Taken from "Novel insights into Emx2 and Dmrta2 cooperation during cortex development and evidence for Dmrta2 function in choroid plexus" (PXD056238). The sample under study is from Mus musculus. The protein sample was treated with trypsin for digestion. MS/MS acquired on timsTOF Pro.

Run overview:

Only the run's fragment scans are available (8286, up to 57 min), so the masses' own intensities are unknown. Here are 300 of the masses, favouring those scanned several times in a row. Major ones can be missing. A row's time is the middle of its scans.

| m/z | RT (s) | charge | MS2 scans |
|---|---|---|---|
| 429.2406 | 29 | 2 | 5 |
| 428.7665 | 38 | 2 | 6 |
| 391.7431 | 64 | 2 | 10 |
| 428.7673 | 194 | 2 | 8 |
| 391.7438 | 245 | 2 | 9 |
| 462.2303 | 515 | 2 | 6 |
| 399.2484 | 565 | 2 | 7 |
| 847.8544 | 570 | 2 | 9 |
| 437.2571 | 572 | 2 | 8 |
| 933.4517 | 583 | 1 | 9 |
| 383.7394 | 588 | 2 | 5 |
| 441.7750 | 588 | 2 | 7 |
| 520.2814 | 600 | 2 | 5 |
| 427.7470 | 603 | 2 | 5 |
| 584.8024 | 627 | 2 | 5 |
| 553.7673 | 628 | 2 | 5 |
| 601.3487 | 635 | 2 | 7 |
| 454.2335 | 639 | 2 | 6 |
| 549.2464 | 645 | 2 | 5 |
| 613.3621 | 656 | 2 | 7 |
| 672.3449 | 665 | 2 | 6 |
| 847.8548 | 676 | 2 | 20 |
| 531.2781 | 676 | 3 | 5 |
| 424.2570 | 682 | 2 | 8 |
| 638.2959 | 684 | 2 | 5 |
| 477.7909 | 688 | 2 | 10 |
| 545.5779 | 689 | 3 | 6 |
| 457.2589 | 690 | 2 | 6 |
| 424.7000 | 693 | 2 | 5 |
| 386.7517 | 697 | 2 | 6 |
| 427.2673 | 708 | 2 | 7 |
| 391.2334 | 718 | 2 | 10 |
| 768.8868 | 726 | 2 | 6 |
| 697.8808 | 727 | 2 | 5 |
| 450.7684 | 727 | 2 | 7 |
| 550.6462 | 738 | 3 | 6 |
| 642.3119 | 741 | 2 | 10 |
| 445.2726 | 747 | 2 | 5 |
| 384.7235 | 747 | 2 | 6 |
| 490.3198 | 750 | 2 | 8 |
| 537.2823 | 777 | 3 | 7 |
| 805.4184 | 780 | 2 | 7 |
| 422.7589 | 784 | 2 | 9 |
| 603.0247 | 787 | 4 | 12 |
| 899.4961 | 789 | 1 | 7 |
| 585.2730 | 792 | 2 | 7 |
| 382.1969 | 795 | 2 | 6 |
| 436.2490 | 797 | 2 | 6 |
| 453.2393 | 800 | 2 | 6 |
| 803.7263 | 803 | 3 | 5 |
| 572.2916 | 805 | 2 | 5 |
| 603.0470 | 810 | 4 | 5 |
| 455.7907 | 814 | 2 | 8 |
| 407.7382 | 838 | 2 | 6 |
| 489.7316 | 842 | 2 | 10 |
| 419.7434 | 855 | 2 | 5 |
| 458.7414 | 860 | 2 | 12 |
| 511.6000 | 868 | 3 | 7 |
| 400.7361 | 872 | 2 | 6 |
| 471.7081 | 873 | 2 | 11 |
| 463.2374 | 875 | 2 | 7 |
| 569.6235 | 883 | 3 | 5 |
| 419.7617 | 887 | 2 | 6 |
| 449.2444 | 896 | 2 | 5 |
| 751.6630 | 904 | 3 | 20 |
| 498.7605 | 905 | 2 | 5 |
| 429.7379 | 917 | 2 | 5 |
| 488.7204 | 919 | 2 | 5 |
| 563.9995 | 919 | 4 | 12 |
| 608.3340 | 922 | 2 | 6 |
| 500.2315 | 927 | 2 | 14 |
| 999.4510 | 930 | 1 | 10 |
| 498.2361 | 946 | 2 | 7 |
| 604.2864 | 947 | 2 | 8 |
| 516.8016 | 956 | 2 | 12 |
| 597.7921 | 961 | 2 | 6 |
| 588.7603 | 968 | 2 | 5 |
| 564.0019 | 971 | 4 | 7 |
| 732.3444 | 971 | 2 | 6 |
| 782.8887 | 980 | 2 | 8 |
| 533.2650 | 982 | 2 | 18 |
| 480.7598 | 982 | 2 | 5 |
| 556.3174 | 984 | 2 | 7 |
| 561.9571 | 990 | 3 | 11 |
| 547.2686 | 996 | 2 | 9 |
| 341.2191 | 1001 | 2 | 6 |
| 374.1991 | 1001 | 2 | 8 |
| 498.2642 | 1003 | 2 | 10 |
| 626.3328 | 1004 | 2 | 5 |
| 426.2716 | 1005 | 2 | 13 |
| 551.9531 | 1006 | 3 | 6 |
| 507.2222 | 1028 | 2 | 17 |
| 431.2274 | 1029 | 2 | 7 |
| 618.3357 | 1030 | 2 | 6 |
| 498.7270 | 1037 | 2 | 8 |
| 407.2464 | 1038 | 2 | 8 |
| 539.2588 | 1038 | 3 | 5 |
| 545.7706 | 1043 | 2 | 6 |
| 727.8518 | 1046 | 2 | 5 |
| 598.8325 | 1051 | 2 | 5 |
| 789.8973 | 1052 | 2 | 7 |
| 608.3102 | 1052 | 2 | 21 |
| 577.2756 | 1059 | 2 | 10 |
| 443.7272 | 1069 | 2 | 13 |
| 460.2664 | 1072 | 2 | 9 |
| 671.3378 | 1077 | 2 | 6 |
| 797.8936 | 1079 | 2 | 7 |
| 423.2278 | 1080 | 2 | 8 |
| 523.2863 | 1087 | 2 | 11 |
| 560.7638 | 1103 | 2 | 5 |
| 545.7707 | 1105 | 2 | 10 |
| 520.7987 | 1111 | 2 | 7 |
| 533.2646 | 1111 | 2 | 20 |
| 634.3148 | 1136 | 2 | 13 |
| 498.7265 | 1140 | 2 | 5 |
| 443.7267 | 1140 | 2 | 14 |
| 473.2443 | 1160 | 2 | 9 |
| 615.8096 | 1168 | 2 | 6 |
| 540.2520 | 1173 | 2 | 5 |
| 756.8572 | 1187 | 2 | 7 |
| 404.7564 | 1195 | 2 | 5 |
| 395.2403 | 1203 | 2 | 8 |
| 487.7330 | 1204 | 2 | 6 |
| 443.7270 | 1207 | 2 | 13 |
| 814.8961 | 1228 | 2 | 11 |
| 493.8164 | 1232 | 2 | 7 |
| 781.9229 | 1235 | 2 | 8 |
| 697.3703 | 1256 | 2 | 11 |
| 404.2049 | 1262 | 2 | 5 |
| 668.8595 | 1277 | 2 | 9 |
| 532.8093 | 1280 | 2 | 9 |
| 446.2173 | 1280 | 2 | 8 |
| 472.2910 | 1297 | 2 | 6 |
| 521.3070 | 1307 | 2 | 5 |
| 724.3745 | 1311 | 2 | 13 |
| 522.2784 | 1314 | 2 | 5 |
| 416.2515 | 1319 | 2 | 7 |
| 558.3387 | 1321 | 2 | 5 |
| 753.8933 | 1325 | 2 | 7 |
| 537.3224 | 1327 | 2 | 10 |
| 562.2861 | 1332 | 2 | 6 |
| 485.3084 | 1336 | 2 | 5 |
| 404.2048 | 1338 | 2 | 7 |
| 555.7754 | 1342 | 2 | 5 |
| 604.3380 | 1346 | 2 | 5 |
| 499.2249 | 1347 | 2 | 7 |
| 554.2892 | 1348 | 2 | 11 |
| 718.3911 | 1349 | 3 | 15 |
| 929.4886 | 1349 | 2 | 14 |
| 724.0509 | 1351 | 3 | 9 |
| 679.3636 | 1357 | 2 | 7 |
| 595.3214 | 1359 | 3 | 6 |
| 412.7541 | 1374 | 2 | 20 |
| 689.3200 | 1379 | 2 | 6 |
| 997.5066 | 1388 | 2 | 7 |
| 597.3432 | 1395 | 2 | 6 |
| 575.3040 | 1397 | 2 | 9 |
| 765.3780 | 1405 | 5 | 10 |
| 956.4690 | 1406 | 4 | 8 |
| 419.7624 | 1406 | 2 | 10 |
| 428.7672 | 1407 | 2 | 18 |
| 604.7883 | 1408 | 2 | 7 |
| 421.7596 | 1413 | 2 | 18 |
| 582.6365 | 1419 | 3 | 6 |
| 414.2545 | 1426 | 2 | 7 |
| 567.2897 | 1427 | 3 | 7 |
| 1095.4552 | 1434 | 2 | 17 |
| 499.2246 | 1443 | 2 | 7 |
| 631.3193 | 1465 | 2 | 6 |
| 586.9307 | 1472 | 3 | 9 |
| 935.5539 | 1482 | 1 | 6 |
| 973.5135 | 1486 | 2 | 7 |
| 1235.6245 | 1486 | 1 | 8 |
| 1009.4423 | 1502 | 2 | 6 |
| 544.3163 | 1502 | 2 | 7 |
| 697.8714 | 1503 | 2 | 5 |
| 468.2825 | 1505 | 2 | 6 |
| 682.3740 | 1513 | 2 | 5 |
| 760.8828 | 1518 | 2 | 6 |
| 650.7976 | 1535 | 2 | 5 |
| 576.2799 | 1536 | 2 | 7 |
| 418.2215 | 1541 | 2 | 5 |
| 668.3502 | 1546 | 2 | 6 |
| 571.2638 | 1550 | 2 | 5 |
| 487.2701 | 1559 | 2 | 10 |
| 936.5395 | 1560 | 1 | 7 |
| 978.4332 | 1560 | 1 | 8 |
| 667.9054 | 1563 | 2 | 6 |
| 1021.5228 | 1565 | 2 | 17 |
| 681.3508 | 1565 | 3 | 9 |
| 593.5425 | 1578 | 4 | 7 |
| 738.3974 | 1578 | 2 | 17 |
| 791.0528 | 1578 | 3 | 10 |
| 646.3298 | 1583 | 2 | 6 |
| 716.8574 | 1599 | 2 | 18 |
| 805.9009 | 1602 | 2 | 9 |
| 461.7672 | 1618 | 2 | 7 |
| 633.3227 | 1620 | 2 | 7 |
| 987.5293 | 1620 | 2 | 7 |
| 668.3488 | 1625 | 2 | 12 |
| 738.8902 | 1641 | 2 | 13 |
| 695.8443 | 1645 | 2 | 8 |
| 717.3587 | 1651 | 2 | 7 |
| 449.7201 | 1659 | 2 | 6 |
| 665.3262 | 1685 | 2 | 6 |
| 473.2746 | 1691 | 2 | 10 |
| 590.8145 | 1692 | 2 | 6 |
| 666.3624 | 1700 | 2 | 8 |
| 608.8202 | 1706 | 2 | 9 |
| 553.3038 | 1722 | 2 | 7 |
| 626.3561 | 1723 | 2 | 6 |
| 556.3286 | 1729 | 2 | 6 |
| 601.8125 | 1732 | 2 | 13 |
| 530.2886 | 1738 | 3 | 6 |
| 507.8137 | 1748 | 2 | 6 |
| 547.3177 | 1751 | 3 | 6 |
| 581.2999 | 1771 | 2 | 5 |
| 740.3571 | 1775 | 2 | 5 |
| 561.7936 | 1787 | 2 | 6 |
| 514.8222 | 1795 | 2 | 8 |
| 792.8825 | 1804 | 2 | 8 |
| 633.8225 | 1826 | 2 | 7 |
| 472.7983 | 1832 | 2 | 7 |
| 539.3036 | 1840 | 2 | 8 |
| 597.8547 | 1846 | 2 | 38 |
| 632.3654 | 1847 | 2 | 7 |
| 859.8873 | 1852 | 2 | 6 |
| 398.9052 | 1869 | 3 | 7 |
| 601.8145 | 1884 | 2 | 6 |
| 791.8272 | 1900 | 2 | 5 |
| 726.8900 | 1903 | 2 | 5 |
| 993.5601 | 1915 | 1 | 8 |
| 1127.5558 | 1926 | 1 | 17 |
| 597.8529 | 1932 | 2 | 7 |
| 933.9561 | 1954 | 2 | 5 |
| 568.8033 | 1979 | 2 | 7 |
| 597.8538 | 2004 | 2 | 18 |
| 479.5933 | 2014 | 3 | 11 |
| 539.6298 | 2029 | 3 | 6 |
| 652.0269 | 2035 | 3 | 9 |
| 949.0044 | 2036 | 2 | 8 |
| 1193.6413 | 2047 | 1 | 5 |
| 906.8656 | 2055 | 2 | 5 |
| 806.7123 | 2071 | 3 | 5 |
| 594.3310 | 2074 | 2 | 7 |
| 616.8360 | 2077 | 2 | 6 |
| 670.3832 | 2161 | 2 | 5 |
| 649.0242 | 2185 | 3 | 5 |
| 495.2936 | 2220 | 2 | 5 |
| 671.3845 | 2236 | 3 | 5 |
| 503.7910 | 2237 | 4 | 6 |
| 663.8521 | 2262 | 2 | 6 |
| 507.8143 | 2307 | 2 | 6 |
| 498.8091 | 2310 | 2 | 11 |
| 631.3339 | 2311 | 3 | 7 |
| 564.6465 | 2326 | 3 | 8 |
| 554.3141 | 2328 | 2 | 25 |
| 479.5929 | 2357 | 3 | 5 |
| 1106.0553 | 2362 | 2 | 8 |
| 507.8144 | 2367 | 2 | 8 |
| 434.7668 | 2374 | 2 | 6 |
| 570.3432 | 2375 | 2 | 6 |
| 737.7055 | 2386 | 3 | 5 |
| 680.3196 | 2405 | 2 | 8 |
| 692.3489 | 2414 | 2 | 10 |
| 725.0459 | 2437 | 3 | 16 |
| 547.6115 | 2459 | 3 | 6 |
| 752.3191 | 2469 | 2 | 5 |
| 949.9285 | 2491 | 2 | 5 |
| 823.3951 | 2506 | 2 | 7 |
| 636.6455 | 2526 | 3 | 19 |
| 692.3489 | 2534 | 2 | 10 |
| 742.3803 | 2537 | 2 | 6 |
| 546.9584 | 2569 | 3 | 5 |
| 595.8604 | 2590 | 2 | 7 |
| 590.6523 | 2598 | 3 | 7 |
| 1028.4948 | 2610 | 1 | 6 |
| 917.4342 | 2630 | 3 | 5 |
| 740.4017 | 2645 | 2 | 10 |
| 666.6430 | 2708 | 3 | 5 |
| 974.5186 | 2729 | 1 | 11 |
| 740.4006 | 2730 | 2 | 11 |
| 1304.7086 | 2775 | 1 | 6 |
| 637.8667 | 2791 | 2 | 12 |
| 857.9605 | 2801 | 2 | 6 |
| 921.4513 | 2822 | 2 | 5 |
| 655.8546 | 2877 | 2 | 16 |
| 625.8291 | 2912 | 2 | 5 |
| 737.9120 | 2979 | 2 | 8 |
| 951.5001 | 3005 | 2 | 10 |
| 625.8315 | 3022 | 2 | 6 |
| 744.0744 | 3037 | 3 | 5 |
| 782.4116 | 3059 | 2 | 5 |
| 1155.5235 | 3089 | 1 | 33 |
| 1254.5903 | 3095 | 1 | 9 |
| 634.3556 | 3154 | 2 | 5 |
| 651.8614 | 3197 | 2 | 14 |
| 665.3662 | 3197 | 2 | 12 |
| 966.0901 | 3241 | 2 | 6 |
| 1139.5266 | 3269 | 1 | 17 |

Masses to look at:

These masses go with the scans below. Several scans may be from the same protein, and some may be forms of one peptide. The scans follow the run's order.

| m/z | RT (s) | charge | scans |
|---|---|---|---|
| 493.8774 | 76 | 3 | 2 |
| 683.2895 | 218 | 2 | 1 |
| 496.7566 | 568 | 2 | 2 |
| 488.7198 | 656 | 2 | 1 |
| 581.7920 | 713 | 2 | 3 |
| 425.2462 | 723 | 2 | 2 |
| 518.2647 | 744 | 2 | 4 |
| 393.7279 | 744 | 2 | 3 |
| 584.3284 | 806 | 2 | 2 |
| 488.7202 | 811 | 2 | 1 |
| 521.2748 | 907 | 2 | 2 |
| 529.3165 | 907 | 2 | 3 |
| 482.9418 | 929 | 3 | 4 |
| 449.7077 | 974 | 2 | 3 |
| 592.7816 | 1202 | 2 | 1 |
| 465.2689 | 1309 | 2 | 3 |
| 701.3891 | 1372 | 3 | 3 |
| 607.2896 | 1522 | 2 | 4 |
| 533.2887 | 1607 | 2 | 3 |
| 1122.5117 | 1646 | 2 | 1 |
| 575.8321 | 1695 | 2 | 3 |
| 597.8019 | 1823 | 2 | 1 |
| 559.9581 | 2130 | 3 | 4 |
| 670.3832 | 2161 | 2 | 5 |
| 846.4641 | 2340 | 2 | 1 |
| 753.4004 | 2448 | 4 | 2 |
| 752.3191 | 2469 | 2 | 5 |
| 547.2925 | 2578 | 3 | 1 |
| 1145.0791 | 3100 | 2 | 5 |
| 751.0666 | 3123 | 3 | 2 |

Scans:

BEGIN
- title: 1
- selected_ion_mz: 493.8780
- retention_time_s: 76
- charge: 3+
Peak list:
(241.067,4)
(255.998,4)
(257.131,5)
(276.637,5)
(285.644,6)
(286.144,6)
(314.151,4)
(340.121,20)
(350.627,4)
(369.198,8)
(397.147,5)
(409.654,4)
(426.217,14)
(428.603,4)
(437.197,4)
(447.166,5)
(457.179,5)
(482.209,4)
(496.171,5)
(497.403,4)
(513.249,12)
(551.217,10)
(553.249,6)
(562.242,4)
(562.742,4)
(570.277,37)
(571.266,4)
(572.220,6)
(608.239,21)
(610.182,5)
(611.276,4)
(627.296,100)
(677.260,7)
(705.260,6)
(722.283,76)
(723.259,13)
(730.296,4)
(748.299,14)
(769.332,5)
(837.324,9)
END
Marked peaks: 369.198 y3 +GHR, 426.217 y4 +G, 513.249 y5 +S, 257.131 y5^2, 570.277 y6 +G, 285.644 y6^2, 627.296 y7 +G, 314.151 y7^2, 340.121 b3 +SHD, 397.147 b4 +G, 551.217 b6 +PG, 608.239 b7 +G, 722.283 b8 +N, 553.249 y6-NH3, 276.637 y6-H2O^2, 562.242 y13-NH3^2, 705.260 b8-NH3, 447.166 b10-NH3^2, 562.742 y13-NH3^2 iso1
Interpretation: SHDGPGGNMGGSGGHR
Certainty: secure
From: Serine/threonine-protein phosphatase 1 regulatory subunit 10 (Ppp1r10, Q80W00)

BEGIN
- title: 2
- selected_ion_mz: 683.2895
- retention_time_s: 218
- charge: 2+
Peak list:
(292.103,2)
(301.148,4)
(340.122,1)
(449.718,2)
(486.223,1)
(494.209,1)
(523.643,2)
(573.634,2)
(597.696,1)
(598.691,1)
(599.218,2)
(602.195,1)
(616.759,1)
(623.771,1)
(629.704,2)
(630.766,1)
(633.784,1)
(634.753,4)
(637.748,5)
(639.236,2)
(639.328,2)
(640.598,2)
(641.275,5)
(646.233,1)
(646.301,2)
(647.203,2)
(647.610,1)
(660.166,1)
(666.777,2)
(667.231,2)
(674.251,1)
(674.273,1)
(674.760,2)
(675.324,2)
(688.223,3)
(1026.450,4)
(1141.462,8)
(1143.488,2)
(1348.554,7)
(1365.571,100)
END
Marked peaks: 1026.450 y11, 1141.462 y12 +D, 340.122 b3 +SHD, 494.209 b5 +GP, 630.766 y13-H2O^2, 674.273 prec-H2O^2, 1365.571 prec
Interpretation: SHDGPGGNMGSGHR
Certainty: uncertain
From: Serine/threonine-protein phosphatase 1 regulatory subunit 10 (Ppp1r10, Q80W00), if the peptide is right

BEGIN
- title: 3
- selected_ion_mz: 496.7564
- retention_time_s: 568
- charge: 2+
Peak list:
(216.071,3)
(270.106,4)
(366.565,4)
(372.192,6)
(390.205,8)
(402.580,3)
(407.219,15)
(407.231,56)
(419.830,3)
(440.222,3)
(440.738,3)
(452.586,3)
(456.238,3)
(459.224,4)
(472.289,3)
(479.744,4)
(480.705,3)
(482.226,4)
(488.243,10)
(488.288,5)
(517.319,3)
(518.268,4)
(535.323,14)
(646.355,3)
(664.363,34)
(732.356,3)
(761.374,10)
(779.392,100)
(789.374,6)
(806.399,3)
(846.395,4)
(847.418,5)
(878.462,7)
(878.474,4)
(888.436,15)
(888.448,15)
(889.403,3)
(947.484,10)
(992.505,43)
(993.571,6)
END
Marked peaks: 407.231 y3 +PYK, 535.323 y4 +K, 664.363 y5 +E, 779.392 y6 +D, 390.205 y6^2, 878.462 y7 +V, 846.395 b7, 646.355 y5-H2O, 761.374 y6-H2O, 488.243 prec-NH3^2, 992.505 prec
Interpretation: NVDEKPYK
Certainty: secure
From: Zinc finger protein 22 (Znf22, Q9ERU3)

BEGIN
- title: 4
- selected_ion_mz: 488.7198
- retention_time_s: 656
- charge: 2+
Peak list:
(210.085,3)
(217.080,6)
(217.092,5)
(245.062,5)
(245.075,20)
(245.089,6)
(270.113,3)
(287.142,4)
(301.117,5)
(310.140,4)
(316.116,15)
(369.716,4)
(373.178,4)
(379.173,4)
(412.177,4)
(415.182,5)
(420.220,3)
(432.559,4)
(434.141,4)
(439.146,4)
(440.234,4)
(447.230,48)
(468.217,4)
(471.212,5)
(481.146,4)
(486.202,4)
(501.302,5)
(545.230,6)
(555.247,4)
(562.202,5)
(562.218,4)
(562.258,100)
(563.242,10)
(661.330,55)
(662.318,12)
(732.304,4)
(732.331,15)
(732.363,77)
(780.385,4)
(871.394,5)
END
Marked peaks: 562.258 y5, 661.330 y6 +V, 316.116 b3 +EAD, 415.182 b4 +V, 871.394 b8
Interpretation: EADVEPMVS
Certainty: probable
From: Intermediate filament family orphan 2 (Iffo2, Q8R2V2)

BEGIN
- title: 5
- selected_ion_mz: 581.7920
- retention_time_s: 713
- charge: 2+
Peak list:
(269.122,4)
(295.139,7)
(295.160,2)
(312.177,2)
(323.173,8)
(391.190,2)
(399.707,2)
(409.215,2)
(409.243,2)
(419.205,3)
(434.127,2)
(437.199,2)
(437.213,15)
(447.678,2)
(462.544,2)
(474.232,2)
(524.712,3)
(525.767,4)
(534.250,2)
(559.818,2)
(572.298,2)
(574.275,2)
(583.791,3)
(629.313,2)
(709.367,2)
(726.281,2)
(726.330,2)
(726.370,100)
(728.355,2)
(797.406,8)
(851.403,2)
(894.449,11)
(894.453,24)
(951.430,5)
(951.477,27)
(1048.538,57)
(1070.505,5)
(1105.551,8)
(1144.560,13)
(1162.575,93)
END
Marked peaks: 312.177 y2 +HR, 572.298 y4 +PY, 629.313 y5 +G, 726.370 y6 +P, 797.406 y7 +A, 894.453 y8 +P, 951.477 y9 +G, 1048.538 y10 +P, 1105.551 y11 +G, 269.122 b4, 437.213 b6 +PA, 851.403 b10, 419.205 b6-H2O, 409.215 a6, 1162.575 prec, 323.173 PGPA internal
Interpretation: GGPGPAPGPYHR
Certainty: secure
From: Serine/threonine-protein phosphatase 1 regulatory subunit 10 (Ppp1r10, Q80W00)

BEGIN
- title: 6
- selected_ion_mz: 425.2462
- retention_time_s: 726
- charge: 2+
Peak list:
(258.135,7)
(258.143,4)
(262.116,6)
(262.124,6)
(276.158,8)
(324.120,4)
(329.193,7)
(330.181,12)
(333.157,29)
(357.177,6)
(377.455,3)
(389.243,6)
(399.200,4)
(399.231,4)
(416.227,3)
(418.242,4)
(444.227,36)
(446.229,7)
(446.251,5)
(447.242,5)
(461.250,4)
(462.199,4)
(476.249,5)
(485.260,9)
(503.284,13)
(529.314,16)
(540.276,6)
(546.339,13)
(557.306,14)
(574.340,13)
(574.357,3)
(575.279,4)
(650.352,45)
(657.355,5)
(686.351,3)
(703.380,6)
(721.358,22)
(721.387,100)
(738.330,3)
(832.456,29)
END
Marked peaks: 276.158 y2 +EK, 389.243 y3 +L, 503.284 y4 +N, 461.250 b4, 574.340 b5 +L, 703.380 b6 +E, 258.143 y2-H2O, 329.193 b3-H2O, 330.181 b3-NH3, 444.227 b4-NH3, 557.306 b5-NH3, 686.351 b6-NH3, 546.339 a5, 357.177 NLE internal
Interpretation: FKANLEK
Certainty: probable
From: Myosin-10 (Myh10, Q61879)

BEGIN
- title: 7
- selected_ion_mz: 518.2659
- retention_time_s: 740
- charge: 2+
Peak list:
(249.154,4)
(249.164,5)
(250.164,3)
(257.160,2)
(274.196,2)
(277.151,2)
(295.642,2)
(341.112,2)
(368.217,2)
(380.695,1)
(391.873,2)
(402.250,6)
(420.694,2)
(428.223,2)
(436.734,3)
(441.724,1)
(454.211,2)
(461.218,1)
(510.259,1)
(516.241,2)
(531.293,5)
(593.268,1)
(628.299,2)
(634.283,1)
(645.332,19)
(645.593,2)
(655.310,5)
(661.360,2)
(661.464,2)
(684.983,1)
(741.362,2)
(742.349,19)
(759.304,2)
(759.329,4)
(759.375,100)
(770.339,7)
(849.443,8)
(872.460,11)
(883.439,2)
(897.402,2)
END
Marked peaks: 402.250 y3 +NLR, 759.375 y6 +QND, 872.460 y7 +L, 436.734 y7^2, 277.151 b2 +YL, 634.283 b5 +QND, 741.362 y6-H2O, 742.349 y6-NH3, 428.223 y7-NH3^2, 249.164 a2
Interpretation: YLQNDNLR
Certainty: favoured
From: Myosin-IIIa (Myo3a, Q8K3H5), if the peptide is right

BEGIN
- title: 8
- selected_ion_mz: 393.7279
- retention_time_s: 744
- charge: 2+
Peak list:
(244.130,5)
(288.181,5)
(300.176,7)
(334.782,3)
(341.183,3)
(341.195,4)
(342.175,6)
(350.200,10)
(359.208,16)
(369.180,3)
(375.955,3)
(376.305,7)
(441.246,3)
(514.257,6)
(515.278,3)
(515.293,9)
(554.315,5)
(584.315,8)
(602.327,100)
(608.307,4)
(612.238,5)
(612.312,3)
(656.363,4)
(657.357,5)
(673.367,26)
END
Marked peaks: no assignments
Interpretation: unassigned

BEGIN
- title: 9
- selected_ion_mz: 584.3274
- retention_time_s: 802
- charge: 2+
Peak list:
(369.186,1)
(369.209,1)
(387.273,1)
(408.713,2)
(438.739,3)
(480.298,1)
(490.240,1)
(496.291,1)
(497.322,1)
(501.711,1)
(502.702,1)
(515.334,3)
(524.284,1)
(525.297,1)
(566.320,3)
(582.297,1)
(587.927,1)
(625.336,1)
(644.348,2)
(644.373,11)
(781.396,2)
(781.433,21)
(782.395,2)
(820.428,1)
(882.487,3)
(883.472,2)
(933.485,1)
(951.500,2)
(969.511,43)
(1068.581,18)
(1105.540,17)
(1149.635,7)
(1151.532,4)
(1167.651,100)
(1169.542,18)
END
Marked peaks: no assignments
Interpretation: no peptide assigned

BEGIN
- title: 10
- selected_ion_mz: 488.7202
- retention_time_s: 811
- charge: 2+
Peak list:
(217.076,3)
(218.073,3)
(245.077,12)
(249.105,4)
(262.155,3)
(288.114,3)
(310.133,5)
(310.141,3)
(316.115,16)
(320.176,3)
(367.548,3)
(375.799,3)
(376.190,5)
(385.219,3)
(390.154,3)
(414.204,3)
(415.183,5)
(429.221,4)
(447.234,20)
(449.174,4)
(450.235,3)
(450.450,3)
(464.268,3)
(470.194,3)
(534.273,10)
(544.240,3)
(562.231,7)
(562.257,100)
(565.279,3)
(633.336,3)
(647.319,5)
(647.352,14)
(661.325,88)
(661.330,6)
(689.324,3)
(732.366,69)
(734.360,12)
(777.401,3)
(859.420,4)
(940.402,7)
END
Same precursor as scan 4, but 3 min later. Shared peaks include scan 4's b3, b4, y5 and y6.
Marked peaks: 562.257 y5, 661.325 y6 +V, 316.115 b3 +EAD, 415.183 b4 +V, 544.240 y5-H2O, 288.114 a3
Interpretation: EADVEPMVS
Certainty: uncertain
From: Intermediate filament family orphan 2 (Iffo2, Q8R2V2), if the peptide is right

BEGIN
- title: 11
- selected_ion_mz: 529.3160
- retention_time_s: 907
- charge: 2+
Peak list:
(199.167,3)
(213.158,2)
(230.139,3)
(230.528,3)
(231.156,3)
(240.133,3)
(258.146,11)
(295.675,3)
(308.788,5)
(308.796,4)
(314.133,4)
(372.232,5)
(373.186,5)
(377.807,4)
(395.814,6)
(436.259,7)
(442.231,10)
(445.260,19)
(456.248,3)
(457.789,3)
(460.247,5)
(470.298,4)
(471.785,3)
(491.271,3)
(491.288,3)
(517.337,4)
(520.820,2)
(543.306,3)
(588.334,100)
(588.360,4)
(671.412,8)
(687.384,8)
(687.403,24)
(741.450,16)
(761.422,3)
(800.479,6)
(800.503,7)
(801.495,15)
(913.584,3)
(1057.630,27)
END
Marked peaks: 491.288 y4, 588.334 y5 +P, 687.403 y6 +V, 800.479 y7 +L, 913.584 y8 +I, 258.146 b3 +SGI, 470.298 b5 +LV, 240.133 b3-H2O, 1057.630 prec, 314.133 PSE internal, 442.231 PSEK internal
Interpretation: SGILVPSEKK
Certainty: secure
From: Microtubule-associated protein 2 (Map2, P20357)

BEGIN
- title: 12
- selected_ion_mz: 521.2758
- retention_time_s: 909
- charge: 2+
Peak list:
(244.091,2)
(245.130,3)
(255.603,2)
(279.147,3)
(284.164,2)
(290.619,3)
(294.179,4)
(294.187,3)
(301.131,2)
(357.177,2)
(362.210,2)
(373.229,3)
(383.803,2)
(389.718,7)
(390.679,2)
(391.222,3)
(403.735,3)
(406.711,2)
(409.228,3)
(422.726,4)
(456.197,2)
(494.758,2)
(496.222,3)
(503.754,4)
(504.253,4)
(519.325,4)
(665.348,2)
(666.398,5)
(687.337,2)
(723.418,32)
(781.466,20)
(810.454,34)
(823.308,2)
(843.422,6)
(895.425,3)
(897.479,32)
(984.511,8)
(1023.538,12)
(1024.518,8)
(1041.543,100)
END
Marked peaks: 294.179 y2 +FK, 519.325 y4 +KP, 666.398 y5 +F, 723.418 y6 +G, 362.210 y6^2, 810.454 y7 +S, 897.479 y8 +S, 984.511 y9 +S, 895.425 b9
Interpretation: GSSSGFKPFK
Certainty: probable
From: SAFB-like transcription modulator (Sltm, Q8CH25)

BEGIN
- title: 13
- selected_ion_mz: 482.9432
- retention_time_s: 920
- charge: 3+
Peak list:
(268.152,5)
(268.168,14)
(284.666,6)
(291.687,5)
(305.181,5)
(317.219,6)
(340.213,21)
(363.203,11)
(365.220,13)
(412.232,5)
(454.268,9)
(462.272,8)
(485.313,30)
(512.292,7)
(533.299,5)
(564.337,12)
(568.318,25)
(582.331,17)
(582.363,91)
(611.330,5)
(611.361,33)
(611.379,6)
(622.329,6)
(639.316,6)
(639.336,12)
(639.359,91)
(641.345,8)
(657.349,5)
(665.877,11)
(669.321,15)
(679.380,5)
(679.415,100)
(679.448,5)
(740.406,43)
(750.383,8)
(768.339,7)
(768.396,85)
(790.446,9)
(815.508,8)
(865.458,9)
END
Marked peaks: 317.219 y3 +VAK, 485.313 y5 +PA, 582.363 y6 +P, 291.687 y6^2, 679.415 y7 +P, 340.213 y7^2, 568.318 b6, 284.666 b6^2, 639.359 b7 +A, 768.396 b8 +E, 865.458 b9 +P, 790.446 y8-H2O, 622.329 b7-NH3, 750.383 b8-H2O, 611.361 a7, 740.406 a8, 268.168 PAV internal, 363.203 PPPA internal, 365.220 PPAV internal, 412.232 GRPT internal, 462.272 PPPAV internal
Interpretation: VGRPTGAEPPPAVAK
Certainty: probable
From: Microtubule cross-linking factor 1 (Mtcl1, Q3UHU5)

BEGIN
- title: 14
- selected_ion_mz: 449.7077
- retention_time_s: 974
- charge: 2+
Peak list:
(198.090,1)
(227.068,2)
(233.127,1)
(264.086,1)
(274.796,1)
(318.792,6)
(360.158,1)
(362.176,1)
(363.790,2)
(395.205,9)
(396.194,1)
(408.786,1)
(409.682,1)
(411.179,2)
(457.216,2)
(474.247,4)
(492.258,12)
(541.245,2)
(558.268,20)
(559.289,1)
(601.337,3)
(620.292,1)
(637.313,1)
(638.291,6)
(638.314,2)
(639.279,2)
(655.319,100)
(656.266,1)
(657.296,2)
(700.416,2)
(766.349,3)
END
Marked peaks: 395.205 y3 +GRY, 558.268 y4 +Y, 655.319 y5 +P, 541.245 y4-NH3, 638.291 y5-NH3, 766.349 y6-NH3, 227.068 b2-NH3, 474.247 PYGR internal
Interpretation: DQPYGRY
Certainty: secure
From: KH domain-containing, RNA-binding, signal transduction-associated protein 3 (Khdrbs3, Q9R226)

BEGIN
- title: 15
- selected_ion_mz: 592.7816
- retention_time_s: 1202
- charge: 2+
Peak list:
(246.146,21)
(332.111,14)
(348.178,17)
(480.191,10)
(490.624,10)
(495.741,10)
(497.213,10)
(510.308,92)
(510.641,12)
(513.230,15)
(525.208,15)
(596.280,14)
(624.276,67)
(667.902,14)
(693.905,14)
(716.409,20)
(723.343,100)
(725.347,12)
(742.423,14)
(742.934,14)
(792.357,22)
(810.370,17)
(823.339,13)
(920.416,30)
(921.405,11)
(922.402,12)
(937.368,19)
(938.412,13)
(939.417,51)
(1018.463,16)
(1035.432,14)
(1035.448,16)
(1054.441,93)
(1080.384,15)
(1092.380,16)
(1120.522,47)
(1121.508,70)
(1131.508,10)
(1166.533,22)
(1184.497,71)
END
Marked peaks: no assignments
Interpretation: no reliable match

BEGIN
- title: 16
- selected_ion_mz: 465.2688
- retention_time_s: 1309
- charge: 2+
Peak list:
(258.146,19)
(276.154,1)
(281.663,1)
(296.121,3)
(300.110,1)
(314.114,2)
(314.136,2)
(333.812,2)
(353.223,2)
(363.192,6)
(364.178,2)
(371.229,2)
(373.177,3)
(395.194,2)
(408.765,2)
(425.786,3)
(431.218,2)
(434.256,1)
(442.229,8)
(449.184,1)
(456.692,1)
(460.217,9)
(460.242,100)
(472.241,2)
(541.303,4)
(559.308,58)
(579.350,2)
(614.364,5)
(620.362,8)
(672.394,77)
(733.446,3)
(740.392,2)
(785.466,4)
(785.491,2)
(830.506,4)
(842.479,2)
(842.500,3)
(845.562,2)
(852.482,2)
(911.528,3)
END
Against scan 11, this peptide measures about 128.09 Da lighter. Shared peaks include that scan's b3. Shifted by that mass: that scan's y4 to 363.192 (y3 here), y5 to 460.242 (y4 here), y6 to 559.308 (y5 here), y7 to 672.394 (y6 here).
Marked peaks: 276.154 y2 +EK, 363.192 y3 +S, 460.242 y4 +P, 559.308 y5 +V, 672.394 y6 +L, 785.466 y7 +I, 842.500 y8 +G, 258.146 b3 +SGI, 371.229 b4 +L, 442.229 y4-H2O, 541.303 y5-H2O, 353.223 b4-H2O, 314.136 PSE internal
Interpretation: SGILVPSEK
Certainty: secure
From: Microtubule-associated protein 2 (Map2, P20357)

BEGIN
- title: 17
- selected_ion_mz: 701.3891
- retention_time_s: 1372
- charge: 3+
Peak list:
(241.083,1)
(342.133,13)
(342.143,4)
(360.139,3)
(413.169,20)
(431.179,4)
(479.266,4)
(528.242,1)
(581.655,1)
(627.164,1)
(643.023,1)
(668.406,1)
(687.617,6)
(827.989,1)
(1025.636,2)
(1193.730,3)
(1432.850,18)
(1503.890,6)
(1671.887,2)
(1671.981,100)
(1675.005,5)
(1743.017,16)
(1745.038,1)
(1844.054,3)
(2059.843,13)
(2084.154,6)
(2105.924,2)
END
Marked peaks: 1025.636 y9, 1193.730 y11 +PA, 668.406 y13^2 +AA, 1432.850 y14 +P, 1503.890 y15 +A, 1671.981 y17 +PA, 1743.017 y18 +A, 1844.054 y19 +T, 360.139 b3 +[Acetyl]-SET, 431.179 b4 +A, 827.989 y17-NH3^2, 241.083 b2-H2O, 342.133 b3-H2O, 413.169 b4-H2O
Interpretation: [Acetyl]-SETAPAAPAAPAPVEKTPVKK
Certainty: probable
From: Histone H1.3 (H1-3, P43277)

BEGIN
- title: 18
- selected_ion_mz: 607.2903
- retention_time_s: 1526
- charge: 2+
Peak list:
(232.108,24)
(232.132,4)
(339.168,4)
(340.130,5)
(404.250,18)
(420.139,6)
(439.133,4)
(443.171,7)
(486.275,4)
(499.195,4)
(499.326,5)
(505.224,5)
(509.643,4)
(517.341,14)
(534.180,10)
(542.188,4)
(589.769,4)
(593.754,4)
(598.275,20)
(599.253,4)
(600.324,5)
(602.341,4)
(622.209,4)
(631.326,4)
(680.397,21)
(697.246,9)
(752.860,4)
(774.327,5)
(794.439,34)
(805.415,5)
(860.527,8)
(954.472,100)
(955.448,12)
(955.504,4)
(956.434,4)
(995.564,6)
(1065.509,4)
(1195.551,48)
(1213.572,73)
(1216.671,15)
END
Marked peaks: 404.250 y4, 517.341 y5 +L, 680.397 y6 +Y, 794.439 y7 +N, 954.472 y8 +C[Carbamidomethyl], 420.139 b3 +C[Carbamidomethyl]VC[Carbamidomethyl], 534.180 b4 +N, 697.246 b5 +Y, 499.326 y5-H2O, 232.108 a2, 598.275 prec-H2O^2, 1213.572 prec
Interpretation: C[Carbamidomethyl]VC[Carbamidomethyl]NYLGTVK
Certainty: secure
From: Laminin subunit beta-1 (Lamb1, P02469)

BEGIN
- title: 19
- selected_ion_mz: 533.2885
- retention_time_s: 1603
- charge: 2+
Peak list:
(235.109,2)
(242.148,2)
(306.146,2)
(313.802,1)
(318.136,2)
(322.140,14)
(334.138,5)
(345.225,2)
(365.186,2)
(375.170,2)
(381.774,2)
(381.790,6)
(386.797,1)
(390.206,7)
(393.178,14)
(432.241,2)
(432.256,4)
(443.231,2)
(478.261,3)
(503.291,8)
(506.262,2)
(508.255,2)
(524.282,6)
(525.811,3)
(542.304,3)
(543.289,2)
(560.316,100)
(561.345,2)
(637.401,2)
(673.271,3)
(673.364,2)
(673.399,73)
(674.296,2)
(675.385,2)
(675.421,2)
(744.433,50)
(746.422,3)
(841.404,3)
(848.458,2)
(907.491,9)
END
Marked peaks: 560.316 y4, 673.399 y5 +L, 744.433 y6 +A, 235.109 b2 +AY, 322.140 b3 +S, 393.178 b4 +A, 506.262 b5 +L, 542.304 y4-H2O, 543.289 y4-NH3, 375.170 b4-H2O, 524.282 prec-H2O^2
Interpretation: AYSALKEQR
Certainty: uncertain
Other possibilities: AYSLAKEQR, outside chance
These differ by one swap of neighbours.

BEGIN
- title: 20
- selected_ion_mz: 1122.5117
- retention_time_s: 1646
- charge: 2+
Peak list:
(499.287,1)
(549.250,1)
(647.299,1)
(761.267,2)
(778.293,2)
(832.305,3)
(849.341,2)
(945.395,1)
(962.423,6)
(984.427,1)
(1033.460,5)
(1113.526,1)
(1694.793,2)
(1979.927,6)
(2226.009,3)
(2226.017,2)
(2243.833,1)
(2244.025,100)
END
Marked peaks: 499.287 y5, 1694.793 y16, 1979.927 y19 +PTS, 647.299 b6, 984.427 b9 +SYS, 1113.526 prec-H2O^2, 2244.025 prec
Interpretation: YTPTSPSYSPSSPEYTPASPK
Certainty: probable
From: DNA-directed RNA polymerase II subunit RPB1 (Polr2a, P08775)

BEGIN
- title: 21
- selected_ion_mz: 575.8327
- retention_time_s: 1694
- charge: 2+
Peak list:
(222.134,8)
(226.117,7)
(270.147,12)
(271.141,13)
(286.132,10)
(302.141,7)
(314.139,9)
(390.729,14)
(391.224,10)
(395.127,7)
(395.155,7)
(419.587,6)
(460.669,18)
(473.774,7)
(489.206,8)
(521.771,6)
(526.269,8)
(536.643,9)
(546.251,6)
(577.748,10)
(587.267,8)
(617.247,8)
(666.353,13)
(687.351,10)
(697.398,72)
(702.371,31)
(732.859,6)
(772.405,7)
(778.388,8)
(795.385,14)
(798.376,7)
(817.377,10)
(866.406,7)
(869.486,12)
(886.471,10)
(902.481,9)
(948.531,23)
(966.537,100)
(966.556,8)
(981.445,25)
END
Marked peaks: 697.398 y6, 869.486 y8 +AT, 966.537 y9 +P, 390.729 y7-H2O^2, 948.531 y9-H2O, 270.147 PAT internal
Interpretation: ALPATPQLPSR
Certainty: probable
From: WAS/WASL-interacting protein family member 1 (Wipf1, Q8K1I7)

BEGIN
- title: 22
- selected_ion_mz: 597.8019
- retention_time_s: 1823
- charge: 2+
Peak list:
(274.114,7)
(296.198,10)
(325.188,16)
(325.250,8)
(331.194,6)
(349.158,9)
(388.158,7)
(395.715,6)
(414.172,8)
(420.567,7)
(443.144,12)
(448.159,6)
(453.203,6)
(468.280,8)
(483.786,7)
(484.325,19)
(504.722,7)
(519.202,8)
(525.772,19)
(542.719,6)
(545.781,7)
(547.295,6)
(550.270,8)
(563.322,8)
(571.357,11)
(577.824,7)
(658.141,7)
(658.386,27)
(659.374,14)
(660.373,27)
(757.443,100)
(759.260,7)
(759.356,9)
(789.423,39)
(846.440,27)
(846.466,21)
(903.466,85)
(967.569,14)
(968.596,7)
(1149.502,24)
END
Marked peaks: 484.325 y4, 571.357 y5 +S, 658.386 y6 +S, 789.423 y7 +M, 846.440 y8 +G, 903.466 y9 +G, 525.772 y10^2 +F, 545.781 y11-NH3^2, 274.114 b3-H2O, 388.158 b5-H2O, 519.202 b6-H2O
Interpretation: SGFGGMSSPVIR
Certainty: secure
From: Nuclear pore complex protein Nup107 (Nup107, Q8BH74)

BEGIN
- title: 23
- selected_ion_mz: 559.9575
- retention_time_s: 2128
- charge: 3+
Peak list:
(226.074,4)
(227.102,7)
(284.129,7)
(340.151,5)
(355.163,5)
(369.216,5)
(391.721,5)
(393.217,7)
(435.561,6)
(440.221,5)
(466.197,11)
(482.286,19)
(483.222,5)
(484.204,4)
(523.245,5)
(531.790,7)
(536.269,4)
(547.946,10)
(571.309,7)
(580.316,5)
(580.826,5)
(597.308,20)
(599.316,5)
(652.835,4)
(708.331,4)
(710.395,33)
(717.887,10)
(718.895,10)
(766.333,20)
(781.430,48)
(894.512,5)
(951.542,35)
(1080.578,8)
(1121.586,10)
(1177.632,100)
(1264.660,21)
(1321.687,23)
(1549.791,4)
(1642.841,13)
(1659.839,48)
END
Marked peaks: 482.286 y4, 597.308 y5 +D, 710.395 y6 +L, 781.430 y7 +A, 894.512 y8 +I, 951.542 y9 +G, 1080.578 y10 +E, 1177.632 y11 +P, 1264.660 y12 +S, 1321.687 y13 +G, 717.887 y14^2 +L, 1549.791 y15 +D, 531.790 y10-H2O^2, 580.316 y11-H2O^2, 652.835 y13-NH3^2, 340.151 b3-NH3, 483.222 b5-H2O, 484.204 b5-NH3, 766.333 b8-H2O, 227.102 PE internal
Interpretation: QDLGSPEGIALDHLGR
Certainty: secure
From: Nidogen-1 (Nid1, P10493)

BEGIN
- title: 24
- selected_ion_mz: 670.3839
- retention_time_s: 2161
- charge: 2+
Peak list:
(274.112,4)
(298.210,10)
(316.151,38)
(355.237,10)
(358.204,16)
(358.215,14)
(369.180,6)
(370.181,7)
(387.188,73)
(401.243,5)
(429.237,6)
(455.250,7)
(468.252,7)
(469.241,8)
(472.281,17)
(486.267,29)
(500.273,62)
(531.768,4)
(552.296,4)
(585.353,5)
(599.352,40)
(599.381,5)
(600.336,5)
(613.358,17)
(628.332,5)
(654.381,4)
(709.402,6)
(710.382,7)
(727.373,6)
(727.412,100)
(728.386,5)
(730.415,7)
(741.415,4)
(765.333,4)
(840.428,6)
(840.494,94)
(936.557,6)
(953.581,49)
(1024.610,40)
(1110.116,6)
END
Marked peaks: 727.412 y6, 840.494 y7 +L, 953.581 y8 +L, 387.188 b4, 500.273 b5 +L, 613.358 b6 +L, 709.402 y6-H2O, 710.382 y6-NH3, 936.557 y8-NH3, 369.180 b4-H2O, 472.281 a5
Interpretation: GTLDLLPKEPTR
Certainty: probable
From: Alpha-protein kinase 2 (Alpk2, Q91ZB0)

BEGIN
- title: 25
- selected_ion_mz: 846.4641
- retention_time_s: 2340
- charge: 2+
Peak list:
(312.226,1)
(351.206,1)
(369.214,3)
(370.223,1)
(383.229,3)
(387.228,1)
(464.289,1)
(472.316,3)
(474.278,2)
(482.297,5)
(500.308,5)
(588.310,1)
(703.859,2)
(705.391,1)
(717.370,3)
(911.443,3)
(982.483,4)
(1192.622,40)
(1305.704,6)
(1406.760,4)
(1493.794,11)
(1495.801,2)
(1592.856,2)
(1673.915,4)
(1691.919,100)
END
Marked peaks: 1192.622 y10, 1305.704 y11 +I, 1406.760 y12 +T, 1592.856 y14 +SV, 387.228 b4, 500.308 b5 +I, 588.310 y10-NH3^2, 369.214 b4-H2O, 482.297 b5-H2O, 472.316 a5, 1691.919 prec
Interpretation: VSVTIRPGM[Oxidation]TLLM[Oxidation]NK
Certainty: uncertain
Other possibilities: VSVTIPRGM[Oxidation]TLLM[Oxidation]NK, outside chance
These differ by one swap of neighbours.
From: D-dopachrome decarboxylase (Ddt, O35215), if the peptide is right

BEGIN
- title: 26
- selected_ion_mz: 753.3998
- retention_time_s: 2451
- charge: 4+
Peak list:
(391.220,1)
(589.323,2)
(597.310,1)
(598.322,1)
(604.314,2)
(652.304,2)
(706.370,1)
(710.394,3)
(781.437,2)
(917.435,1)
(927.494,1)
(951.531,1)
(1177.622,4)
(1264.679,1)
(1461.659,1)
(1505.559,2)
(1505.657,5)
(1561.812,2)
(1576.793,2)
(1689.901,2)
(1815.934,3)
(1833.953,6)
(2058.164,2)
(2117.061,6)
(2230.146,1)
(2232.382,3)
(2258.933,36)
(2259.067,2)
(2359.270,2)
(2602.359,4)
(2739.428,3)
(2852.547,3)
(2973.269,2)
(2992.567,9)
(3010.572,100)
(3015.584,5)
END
Compared with scan 23, the neutral mass is about 1332.72 Da heavier. Shared peaks include that scan's y5, y6, y7, y9 and y12.
Marked peaks: 597.310 y5, 710.394 y6 +L, 781.437 y7 +A, 391.220 y7^2, 951.531 y9 +GI, 1264.679 y12 +SPE, 2359.270 y22, 2602.359 y25 +GGE, 2739.428 y26 +H, 2852.547 y27 +L, 652.304 b7, 1177.622 b12, 589.323 b12^2, 1576.793 b15 +RQD, 1689.901 b16 +L, 1833.953 b18 +GS, 2117.061 b21 +PEG, 706.370 b21^3, 2230.146 b22 +I, 1815.934 b18-H2O, 3010.572 prec
Interpretation: ASLHGGEPTTIIRQDLGSPEGIALDHLGR
Certainty: secure
From: Nidogen-1 (Nid1, P10493)

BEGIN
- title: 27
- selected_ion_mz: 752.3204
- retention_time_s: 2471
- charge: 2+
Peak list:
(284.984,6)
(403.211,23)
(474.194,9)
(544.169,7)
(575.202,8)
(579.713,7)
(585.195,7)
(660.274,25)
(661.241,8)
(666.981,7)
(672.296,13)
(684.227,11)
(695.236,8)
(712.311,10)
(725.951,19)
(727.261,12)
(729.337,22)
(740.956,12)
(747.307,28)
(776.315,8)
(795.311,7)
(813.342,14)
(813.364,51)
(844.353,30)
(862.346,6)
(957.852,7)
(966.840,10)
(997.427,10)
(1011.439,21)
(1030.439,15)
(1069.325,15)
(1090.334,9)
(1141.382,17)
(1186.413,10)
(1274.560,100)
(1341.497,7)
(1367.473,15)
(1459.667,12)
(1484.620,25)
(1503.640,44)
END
Marked peaks: 403.211 y3 +PMR, 729.337 y7, 844.353 y8 +D, 1030.439 y9 +W, 1274.560 y11 +PF, 474.194 b5, 660.274 b6 +W, 712.311 y7-NH3
Interpretation: GGDPFWDGPGDPMR
Certainty: probable
From: Serine/threonine-protein phosphatase 1 regulatory subunit 10 (Ppp1r10, Q80W00)

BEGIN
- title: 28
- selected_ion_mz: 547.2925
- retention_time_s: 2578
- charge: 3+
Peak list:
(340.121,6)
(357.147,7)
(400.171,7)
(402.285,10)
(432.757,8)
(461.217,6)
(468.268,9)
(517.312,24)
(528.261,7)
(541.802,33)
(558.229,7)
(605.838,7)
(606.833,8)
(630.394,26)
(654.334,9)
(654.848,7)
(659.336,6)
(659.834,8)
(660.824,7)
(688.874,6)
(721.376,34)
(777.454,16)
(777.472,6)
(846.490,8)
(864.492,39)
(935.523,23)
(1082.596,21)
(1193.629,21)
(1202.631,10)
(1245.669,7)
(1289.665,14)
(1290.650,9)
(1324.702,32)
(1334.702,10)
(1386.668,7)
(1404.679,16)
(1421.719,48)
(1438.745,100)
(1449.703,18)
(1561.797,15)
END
Marked peaks: 402.285 y3 +KVR, 517.312 y4 +D, 630.394 y5 +I, 777.454 y6 +F, 864.492 y7 +S, 432.757 y7^2, 935.523 y8 +A, 468.268 y8^2, 1082.596 y9 +F, 541.802 y9^2, 605.838 y10^2 +Q, 1324.702 y11 +N, 1438.745 y12 +N, 846.490 y7-H2O, 1193.629 y10-NH3, 654.334 y11-NH3^2, 1421.719 y12-NH3, 461.217 NQFA internal
Interpretation: SLNNQFASFIDKVR isolated at M+1
Certainty: probable
From: Keratin, type II cytoskeletal 1 (KRT1, P04264, Homo sapiens) (or a close relative), a common contaminant

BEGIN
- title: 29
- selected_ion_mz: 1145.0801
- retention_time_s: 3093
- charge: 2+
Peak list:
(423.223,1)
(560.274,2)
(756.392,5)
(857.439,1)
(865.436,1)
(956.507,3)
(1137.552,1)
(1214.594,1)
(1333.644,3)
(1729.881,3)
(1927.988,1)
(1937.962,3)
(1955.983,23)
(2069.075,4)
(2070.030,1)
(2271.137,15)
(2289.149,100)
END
Marked peaks: 1955.983 y17, 1333.644 b11, 1937.962 y17-H2O, 2289.149 prec
Interpretation: FWLVINEEGNMVTARQEPR
Certainty: uncertain
From: Mitochondrial amidoxime-reducing component 1 (Mtarc1, Q9CW42), if the peptide is right

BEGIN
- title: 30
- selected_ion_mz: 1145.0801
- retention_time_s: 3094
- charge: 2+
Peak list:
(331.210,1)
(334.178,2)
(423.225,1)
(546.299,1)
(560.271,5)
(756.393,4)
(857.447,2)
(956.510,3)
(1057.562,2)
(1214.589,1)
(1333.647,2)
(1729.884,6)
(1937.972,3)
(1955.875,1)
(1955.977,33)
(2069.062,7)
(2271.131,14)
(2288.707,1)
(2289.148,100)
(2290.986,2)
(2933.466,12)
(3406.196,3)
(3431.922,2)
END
Marked peaks: 857.447 y7, 956.510 y8 +V, 1955.977 y17, 546.299 b4, 1937.972 y17-H2O, 756.393 b6-NH3
Interpretation: FWLVINEEGNMVTARQEPR
Certainty: uncertain
From: Mitochondrial amidoxime-reducing component 1 (Mtarc1, Q9CW42), if the peptide is right

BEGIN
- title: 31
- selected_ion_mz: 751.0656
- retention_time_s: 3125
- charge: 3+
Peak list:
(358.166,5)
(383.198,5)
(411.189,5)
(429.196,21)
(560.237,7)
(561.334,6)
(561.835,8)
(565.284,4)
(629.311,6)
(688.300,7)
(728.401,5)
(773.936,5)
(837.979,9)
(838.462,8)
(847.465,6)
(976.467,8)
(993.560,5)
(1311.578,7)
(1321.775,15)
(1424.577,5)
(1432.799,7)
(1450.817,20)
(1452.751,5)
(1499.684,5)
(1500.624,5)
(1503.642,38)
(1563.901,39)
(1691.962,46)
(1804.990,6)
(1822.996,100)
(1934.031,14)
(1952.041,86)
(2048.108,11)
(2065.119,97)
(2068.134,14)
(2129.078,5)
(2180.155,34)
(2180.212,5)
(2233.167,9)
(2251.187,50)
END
Marked peaks: 993.560 y8, 561.334 y9^2 +K, 1321.775 y11 +SL, 1450.817 y12 +E, 1563.901 y13 +I, 1691.962 y14 +Q, 1822.996 y15 +M, 1952.041 y16 +E, 2065.119 y17 +L, 2180.155 y18 +D, 429.196 b4, 560.237 b5 +M, 688.300 b6 +Q, 1432.799 y12-H2O, 773.936 y13-NH3^2, 837.979 y14-NH3^2, 1804.990 y15-H2O, 1934.031 y16-H2O, 2048.108 y17-NH3, 411.189 b4-H2O, 1499.684 b13-NH3, 2251.187 prec, 561.835 y9^2 iso1
Interpretation: ADLEMQIESLKEELAYLKK
Certainty: secure
From: Keratin, type I cytoskeletal 14 (Krt14, Q61781) (or a close relative), a common contaminant

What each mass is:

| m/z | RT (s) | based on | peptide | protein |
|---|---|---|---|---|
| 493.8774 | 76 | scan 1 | SHDGPGGNMGGSGGHR | Ppp1r10 |
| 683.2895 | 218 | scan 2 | SHDGPGGNMGSGHR (uncertain) | Ppp1r10, if the peptide is right |
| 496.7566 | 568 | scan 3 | NVDEKPYK | Znf22 |
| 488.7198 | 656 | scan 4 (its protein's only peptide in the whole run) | EADVEPMVS | Iffo2 (rests on one peptide) |
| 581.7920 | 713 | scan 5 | GGPGPAPGPYHR | Ppp1r10 |
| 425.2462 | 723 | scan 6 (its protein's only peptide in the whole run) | FKANLEK | Myh10 (rests on one peptide) |
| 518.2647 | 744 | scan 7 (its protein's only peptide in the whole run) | YLQNDNLR (uncertain) | Myo3a, if the peptide is right (rests on one peptide) |
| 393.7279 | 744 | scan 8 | unknown | - |
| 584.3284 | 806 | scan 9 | unknown | - |
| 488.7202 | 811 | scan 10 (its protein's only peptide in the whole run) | EADVEPMVS (uncertain) | Iffo2, if the peptide is right (rests on one peptide) |
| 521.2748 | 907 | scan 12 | GSSSGFKPFK | Sltm |
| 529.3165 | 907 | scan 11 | SGILVPSEKK | Map2 |
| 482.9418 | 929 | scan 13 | VGRPTGAEPPPAVAK | Mtcl1 |
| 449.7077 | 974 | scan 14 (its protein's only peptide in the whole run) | DQPYGRY | Khdrbs3 (rests on one peptide) |
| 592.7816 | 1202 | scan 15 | unknown | - |
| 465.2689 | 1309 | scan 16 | SGILVPSEK | Map2 |
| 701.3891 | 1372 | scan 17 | [Acetyl]-SETAPAAPAAPAPVEKTPVKK | H1-3 |
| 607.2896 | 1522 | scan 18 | C[Carbamidomethyl]VC[Carbamidomethyl]NYLGTVK | Lamb1 |
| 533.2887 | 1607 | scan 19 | AYSALKEQR (uncertain) | - |
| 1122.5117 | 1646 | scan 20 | YTPTSPSYSPSSPEYTPASPK | Polr2a |
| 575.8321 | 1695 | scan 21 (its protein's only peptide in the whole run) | ALPATPQLPSR | Wipf1 (rests on one peptide) |
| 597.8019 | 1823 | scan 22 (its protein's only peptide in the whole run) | SGFGGMSSPVIR | Nup107 (rests on one peptide) |
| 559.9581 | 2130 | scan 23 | QDLGSPEGIALDHLGR | Nid1 |
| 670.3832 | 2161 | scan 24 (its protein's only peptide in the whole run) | GTLDLLPKEPTR | Alpk2 (rests on one peptide) |
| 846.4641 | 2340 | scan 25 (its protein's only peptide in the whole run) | VSVTIRPGM[Oxidation]TLLM[Oxidation]NK (uncertain) | Ddt, if the peptide is right (rests on one peptide) |
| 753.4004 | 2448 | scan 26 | ASLHGGEPTTIIRQDLGSPEGIALDHLGR | Nid1 |
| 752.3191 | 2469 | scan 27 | GGDPFWDGPGDPMR | Ppp1r10 |
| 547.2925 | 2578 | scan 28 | SLNNQFASFIDKVR isolated at M+1 | KRT1 of Homo sapiens (or a close relative), a contaminant |
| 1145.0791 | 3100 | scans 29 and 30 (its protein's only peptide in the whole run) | FWLVINEEGNMVTARQEPR (uncertain) | Mtarc1, if the peptide is right (rests on one peptide) |
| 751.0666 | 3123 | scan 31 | ADLEMQIESLKEELAYLKK | Krt14 (or a close relative), a contaminant |

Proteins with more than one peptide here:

- Scans 1, 5 and 27: 3 peptides of Serine/threonine-protein phosphatase 1 regulatory subunit 10 (Ppp1r10, Q80W00). These scans cover residues 675-688, 694-705 and 781-796 of its 888 residues. Scan 2 may belong here too.
- Scans 11 and 16: 2 peptides of Microtubule-associated protein 2 (Map2, P20357). These scans cover residues 1635-1644 of its 1828 residues.
- Scans 23 and 26: 2 peptides of Nidogen-1 (Nid1, P10493). These scans cover residues 1003-1031 of its 1245 residues.